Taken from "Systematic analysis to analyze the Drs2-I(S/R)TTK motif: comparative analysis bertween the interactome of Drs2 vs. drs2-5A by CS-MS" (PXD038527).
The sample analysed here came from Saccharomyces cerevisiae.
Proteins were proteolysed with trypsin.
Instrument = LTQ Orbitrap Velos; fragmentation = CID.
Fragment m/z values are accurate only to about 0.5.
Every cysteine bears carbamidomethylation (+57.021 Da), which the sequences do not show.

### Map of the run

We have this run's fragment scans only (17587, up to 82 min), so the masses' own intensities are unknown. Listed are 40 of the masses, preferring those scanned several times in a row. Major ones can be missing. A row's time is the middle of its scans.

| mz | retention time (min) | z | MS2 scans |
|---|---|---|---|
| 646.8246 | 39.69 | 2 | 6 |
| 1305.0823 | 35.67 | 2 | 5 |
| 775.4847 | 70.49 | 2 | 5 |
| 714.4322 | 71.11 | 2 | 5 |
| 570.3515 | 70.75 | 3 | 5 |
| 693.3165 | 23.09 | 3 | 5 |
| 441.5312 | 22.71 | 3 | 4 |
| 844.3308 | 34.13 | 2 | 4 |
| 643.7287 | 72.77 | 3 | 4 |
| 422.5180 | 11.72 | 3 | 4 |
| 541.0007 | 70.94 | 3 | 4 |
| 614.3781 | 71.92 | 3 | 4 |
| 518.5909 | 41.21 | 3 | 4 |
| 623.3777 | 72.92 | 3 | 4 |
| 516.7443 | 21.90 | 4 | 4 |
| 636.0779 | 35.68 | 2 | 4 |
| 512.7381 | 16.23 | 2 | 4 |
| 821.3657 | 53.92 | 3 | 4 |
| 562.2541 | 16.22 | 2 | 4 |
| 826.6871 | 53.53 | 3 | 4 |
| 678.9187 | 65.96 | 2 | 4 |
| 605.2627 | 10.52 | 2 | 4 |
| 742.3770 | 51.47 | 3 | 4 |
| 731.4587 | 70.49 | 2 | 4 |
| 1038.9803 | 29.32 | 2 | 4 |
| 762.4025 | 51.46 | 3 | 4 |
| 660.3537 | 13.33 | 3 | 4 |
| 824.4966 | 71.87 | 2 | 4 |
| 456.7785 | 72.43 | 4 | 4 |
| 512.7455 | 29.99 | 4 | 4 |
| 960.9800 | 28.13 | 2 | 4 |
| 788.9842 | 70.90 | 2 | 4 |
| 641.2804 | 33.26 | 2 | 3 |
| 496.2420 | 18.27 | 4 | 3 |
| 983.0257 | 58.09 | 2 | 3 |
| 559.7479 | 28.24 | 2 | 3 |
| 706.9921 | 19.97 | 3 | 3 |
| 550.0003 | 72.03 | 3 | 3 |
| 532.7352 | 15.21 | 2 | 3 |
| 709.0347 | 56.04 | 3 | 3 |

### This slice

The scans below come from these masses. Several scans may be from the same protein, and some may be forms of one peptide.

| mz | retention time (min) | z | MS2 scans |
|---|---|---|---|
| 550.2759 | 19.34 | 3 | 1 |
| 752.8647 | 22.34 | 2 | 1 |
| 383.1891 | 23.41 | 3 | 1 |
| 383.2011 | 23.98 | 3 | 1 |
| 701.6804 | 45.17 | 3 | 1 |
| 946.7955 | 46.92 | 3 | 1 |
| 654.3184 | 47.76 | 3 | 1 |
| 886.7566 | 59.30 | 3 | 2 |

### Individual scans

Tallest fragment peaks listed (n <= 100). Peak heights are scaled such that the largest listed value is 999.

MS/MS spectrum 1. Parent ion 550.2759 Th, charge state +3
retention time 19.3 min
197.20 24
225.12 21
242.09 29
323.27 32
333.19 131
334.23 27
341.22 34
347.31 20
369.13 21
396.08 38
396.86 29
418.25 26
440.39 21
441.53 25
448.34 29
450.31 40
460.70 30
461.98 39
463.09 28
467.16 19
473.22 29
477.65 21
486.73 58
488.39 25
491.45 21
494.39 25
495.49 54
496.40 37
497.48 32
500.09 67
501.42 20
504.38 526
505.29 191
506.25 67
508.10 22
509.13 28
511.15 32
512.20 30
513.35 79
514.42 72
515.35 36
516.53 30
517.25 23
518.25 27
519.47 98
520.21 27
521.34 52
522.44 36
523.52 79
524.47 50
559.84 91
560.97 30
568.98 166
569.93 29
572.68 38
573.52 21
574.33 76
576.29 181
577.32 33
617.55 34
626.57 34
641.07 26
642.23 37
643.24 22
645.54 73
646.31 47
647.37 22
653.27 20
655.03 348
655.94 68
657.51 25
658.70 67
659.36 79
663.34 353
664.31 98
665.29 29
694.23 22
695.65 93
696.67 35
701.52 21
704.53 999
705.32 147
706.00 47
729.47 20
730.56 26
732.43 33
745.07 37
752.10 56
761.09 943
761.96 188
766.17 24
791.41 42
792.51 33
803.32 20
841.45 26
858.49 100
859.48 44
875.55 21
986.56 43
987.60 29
What each peak is: 333.19 -> y3; 448.34 -> y4; 505.29 -> y5; 576.29 -> y6; 663.34 -> y7; 791.41 -> y8; 504.38 -> y10++; 568.98 -> y11++; 655.03 -> y13++; 704.53 -> y14++; 761.09 -> y15++; 341.22 -> b3; 513.35 -> b5; 729.47 -> b7; 858.49 -> b8; 986.56 -> b9; 559.84 -> y11-H2O++; 506.25 -> y5 iso1; 577.32 -> y6 iso1; 664.31 -> y7 iso1; 859.48 -> b8 iso1; 987.60 -> b9 iso1
What it could be:
* KLVGDESEKSAGDASR, probability 0.99
Source protein: 1,3-beta-glucan synthase component GSC2 (GSC2, P40989)

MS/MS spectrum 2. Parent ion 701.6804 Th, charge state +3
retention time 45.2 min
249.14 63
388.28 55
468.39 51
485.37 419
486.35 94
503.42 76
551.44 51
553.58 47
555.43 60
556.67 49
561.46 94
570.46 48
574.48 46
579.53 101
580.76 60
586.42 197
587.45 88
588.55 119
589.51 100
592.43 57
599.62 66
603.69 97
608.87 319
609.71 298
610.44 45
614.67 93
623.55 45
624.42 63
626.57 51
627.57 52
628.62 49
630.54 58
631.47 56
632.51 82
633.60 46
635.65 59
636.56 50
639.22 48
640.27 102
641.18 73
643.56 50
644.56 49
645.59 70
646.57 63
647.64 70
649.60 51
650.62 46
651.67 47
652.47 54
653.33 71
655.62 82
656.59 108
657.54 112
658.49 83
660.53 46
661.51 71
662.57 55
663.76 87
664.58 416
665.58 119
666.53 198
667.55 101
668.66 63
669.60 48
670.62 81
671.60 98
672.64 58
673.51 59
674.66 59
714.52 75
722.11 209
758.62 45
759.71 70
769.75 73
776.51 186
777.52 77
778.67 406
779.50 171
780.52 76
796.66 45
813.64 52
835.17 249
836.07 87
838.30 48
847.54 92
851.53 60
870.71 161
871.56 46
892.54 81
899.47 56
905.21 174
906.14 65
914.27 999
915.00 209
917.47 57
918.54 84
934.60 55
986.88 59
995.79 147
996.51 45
What each peak is: 388.28 -> y3; 664.58 -> y11++; 722.11 -> y12++; 778.67 -> y13++; 835.17 -> y14++; 870.71 -> y15++; 914.27 -> y16++; 995.79 -> y17++; 661.51 -> b6; 776.51 -> b7; 249.14 -> a2; 485.37 -> y4-H2O or b9++; 777.52 -> b7 iso1
What it could be:
* IYSALIDGHCEILDN[Deamidated]GRR, probability 0.95
Source protein: 1,3-beta-glucan synthase component FKS1 (FKS1, P38631)

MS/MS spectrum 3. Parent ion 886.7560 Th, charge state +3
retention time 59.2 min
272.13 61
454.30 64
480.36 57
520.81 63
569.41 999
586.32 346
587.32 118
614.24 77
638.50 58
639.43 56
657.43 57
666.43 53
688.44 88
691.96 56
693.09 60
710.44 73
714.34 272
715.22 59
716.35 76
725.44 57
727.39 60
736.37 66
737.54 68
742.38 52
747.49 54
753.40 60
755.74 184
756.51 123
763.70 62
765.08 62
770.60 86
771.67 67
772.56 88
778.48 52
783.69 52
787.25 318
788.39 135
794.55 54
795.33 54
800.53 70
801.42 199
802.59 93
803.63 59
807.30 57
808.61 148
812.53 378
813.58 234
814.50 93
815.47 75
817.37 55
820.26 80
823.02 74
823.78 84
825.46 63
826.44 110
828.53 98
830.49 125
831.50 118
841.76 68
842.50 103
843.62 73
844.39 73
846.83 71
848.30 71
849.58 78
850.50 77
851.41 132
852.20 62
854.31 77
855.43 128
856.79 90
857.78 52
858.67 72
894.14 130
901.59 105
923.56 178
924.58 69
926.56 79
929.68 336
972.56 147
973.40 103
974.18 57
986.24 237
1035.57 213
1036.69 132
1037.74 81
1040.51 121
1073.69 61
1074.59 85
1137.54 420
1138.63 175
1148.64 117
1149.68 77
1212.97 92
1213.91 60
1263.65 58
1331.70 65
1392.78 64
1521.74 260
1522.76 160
What each peak is: 272.13 -> y2; 587.32 -> y5; 716.35 -> y6; 830.49 -> y7; 1040.51 -> y9; 520.81 -> y9++; 1137.54 -> y10; 569.41 -> y10++; 755.74 -> y13++; 812.53 -> y14++; 894.14 -> y15++; 929.68 -> y16++; 986.24 -> y17++; 1212.97 -> y21++; 688.44 -> b6; 801.42 -> b7; 1035.57 -> b9; 1148.64 -> b10; 1263.65 -> b11; 1392.78 -> b12; 1521.74 -> b13; 855.43 -> b8-NH3; 802.59 -> b7 iso1; 1138.63 -> y10 iso1; 1149.68 -> b10 iso1; 1522.76 -> b13 iso1
What it could be:
* AYPDLQIAYLDEEPPLNEGEEPR, probability 0.99
Source protein: 1,3-beta-glucan synthase component GSC2 (GSC2, P40989)

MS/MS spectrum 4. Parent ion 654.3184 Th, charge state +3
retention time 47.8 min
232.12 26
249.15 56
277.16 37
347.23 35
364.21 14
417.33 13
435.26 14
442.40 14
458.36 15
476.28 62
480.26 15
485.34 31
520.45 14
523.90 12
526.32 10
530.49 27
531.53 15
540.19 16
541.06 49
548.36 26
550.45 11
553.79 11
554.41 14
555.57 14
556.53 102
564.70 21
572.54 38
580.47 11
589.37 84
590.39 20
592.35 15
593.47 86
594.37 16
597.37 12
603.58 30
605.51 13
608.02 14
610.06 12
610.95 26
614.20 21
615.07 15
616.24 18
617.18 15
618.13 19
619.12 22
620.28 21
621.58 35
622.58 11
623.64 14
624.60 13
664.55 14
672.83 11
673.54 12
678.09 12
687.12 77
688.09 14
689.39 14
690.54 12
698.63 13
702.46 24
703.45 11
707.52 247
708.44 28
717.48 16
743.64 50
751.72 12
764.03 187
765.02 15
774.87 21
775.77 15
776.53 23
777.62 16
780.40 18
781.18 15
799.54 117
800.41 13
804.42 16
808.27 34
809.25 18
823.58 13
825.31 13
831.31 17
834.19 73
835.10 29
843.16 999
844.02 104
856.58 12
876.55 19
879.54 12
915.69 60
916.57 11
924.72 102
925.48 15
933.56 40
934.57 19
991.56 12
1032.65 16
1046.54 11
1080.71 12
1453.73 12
What each peak is: 232.12 -> y2; 347.23 -> y3; 476.28 -> y4; 589.37 -> y5; 702.46 -> y6; 564.70 -> y9++; 593.47 -> y10++; 707.52 -> y12++; 764.03 -> y13++; 799.54 -> y14++; 843.16 -> y15++; 924.72 -> y16++; 277.16 -> b2; 548.36 -> b5; 776.53 -> b7; 687.12 -> b12++; 743.64 -> b13++; 808.27 -> b14++; 834.19 -> y15-H2O++; 915.69 -> y16-H2O++; 530.49 -> b5-H2O; 621.58 -> b11-H2O++; 249.15 -> a2; 590.39 -> y5 iso1; 703.45 -> y6 iso1
What it could be:
* IYSALIDGHCEILEN[Deamidated]GR, probability 0.98
Source protein: 1,3-beta-glucan synthase component GSC2 (GSC2, P40989)

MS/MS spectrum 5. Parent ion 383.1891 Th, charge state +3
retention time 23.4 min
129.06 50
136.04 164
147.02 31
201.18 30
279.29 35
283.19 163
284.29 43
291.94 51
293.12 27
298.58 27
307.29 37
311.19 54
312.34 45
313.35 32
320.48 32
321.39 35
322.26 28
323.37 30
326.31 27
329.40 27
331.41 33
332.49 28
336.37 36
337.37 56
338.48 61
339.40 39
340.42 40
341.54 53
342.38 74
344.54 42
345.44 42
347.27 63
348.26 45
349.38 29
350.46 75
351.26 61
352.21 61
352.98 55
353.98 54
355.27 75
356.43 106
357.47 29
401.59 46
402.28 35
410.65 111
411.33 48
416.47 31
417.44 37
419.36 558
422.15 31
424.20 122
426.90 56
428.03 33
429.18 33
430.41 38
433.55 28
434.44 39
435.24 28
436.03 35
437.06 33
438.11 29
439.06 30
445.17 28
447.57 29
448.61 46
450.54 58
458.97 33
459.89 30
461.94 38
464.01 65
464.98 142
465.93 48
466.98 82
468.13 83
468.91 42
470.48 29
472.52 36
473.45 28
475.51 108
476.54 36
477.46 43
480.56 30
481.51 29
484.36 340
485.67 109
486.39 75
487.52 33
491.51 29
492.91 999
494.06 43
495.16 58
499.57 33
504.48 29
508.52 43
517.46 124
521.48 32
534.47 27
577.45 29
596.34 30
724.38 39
What each peak is: 424.20 -> y3; 419.36 -> y6++; 492.91 -> y7++; 311.19 -> b2; 596.34 -> b4; 724.38 -> b5; 283.19 -> a2; 410.65 -> y6-H2O++ or y6-NH3++; 136.04 -> immonium Y
What it could be:
* YFREQYKN, probability 0.98
Source protein: 5-methyltetrahydropteroyltriglutamate--homocysteine methyltransferase (MET6, P05694)

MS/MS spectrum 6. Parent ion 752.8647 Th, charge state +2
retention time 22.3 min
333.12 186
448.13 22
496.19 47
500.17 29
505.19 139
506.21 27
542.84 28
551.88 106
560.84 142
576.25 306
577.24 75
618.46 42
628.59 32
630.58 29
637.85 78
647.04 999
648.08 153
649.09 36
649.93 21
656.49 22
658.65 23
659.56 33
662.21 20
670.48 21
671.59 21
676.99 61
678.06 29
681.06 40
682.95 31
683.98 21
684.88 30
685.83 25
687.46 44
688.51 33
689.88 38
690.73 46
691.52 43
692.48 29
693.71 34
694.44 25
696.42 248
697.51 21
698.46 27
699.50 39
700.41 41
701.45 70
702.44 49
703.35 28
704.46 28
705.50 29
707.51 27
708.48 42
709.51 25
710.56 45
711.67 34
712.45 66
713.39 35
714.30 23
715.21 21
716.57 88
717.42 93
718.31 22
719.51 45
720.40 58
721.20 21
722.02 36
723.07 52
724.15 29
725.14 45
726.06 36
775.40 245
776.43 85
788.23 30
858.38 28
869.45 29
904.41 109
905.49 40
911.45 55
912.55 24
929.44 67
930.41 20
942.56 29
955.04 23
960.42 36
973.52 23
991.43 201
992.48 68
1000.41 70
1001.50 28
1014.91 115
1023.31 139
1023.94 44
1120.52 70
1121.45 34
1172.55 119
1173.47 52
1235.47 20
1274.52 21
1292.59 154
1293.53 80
What each peak is: 333.12 -> y3; 448.13 -> y4; 505.19 -> y5; 576.25 -> y6; 775.40 -> y8; 904.41 -> y9; 991.43 -> y10; 1120.52 -> y11; 560.84 -> y11++; 1235.47 -> y12; 1292.59 -> y13; 647.04 -> y13++; 696.42 -> y14++; 858.38 -> b8; 929.44 -> b9; 1000.41 -> b10; 1172.55 -> b12; 973.52 -> y10-H2O; 551.88 -> y11-H2O++; 1274.52 -> y13-H2O; 911.45 -> b9-H2O; 506.21 -> y5 iso1; 577.24 -> y6 iso1; 776.43 -> y8 iso1; 905.49 -> y9 iso1; 912.55 -> b9-H2O iso1; 930.41 -> b9 iso1; 992.48 -> y10 iso1; 1001.50 -> b10 iso1; 1121.45 -> y11 iso1; 1173.47 -> b12 iso1; 1293.53 -> y13 iso1
What it could be:
* LVGDESEKAAGDASR, probability 0.99
Source protein: 1,3-beta-glucan synthase component FKS1 (FKS1, P38631)

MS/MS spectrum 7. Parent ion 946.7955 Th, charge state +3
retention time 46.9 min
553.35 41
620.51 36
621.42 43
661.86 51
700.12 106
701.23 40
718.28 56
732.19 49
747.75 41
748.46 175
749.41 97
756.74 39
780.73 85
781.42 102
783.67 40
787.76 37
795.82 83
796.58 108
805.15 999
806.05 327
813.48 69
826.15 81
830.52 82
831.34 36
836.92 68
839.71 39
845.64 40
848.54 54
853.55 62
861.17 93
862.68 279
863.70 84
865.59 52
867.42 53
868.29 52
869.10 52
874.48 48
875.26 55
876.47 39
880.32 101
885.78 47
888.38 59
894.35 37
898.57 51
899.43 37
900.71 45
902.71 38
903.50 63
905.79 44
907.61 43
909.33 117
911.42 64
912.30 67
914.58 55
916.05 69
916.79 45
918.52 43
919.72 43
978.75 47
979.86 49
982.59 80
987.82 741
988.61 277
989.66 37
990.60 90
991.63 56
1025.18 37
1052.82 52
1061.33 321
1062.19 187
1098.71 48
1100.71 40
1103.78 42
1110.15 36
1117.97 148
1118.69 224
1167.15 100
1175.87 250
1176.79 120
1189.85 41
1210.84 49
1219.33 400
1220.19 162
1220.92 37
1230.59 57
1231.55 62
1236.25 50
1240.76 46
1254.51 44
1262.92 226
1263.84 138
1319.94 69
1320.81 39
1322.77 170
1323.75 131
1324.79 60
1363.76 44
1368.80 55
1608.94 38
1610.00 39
What each peak is: 748.46 -> y6; 990.60 -> y8; 1240.76 -> y10; 700.12 -> y12++; 1608.94 -> y14; 805.15 -> y14++; 862.68 -> y15++; 987.82 -> y17++; 1061.33 -> y18++; 1117.97 -> y19++; 1175.87 -> y20++; 1219.33 -> y21++; 1262.92 -> y22++; 880.32 -> y23+++; 909.33 -> y24+++; 718.28 -> b7; 1230.59 -> b11; 749.41 -> y6 iso1; 991.63 -> y8 iso1; 1610.00 -> y14 iso1
What it could be:
* LSNSSDNFSYDPLTGHINKPQFQTK, probability 0.99
Source protein: ER membrane protein complex subunit 1 (EMC1, P25574)

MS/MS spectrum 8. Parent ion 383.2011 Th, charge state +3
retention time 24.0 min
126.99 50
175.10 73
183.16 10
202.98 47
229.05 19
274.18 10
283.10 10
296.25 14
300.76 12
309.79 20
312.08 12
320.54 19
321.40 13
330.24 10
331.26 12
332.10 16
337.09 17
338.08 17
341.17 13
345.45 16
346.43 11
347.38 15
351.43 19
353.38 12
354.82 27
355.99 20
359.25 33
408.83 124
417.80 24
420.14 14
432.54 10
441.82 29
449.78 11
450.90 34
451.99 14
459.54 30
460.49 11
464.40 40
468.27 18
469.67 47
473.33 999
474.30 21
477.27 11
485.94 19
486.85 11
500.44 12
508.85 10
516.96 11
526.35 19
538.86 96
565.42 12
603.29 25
What each peak is: 309.79 -> y5++; 359.25 -> y6++; 408.83 -> y7++; 473.33 -> y8++; 538.86 -> y9++; 202.98 -> b2; 464.40 -> y8-H2O++
What it could be:
* AMEVVASERR, probability 0.99
Source protein: Sphingolipid long chain base-responsive protein LSP1 (LSP1, Q12230)

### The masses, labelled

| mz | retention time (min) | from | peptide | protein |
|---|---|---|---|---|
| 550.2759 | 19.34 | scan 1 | KLVGDESEKSAGDASR | GSC2 |
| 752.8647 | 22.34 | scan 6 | LVGDESEKAAGDASR | FKS1 |
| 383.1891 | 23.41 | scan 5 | YFREQYKN | MET6 |
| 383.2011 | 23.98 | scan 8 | AMEVVASERR | LSP1 |
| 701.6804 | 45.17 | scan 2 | IYSALIDGHCEILDN[Deamidated]GRR | FKS1 |
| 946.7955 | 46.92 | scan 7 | LSNSSDNFSYDPLTGHINKPQFQTK | EMC1 |
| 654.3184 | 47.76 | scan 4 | IYSALIDGHCEILEN[Deamidated]GR | GSC2 |
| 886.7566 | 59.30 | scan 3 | AYPDLQIAYLDEEPPLNEGEEPR | GSC2 |

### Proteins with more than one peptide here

- Scans 1, 3 and 4: 3 peptides of 1,3-beta-glucan synthase component GSC2 (GSC2, P40989). These scans cover residues 1043-1082 and 1558-1573 of its 1895 residues.
- Scans 2 and 6: 2 peptides of 1,3-beta-glucan synthase component FKS1 (FKS1, P38631). These scans cover residues 1047-1064 and 1540-1554 of its 1876 residues.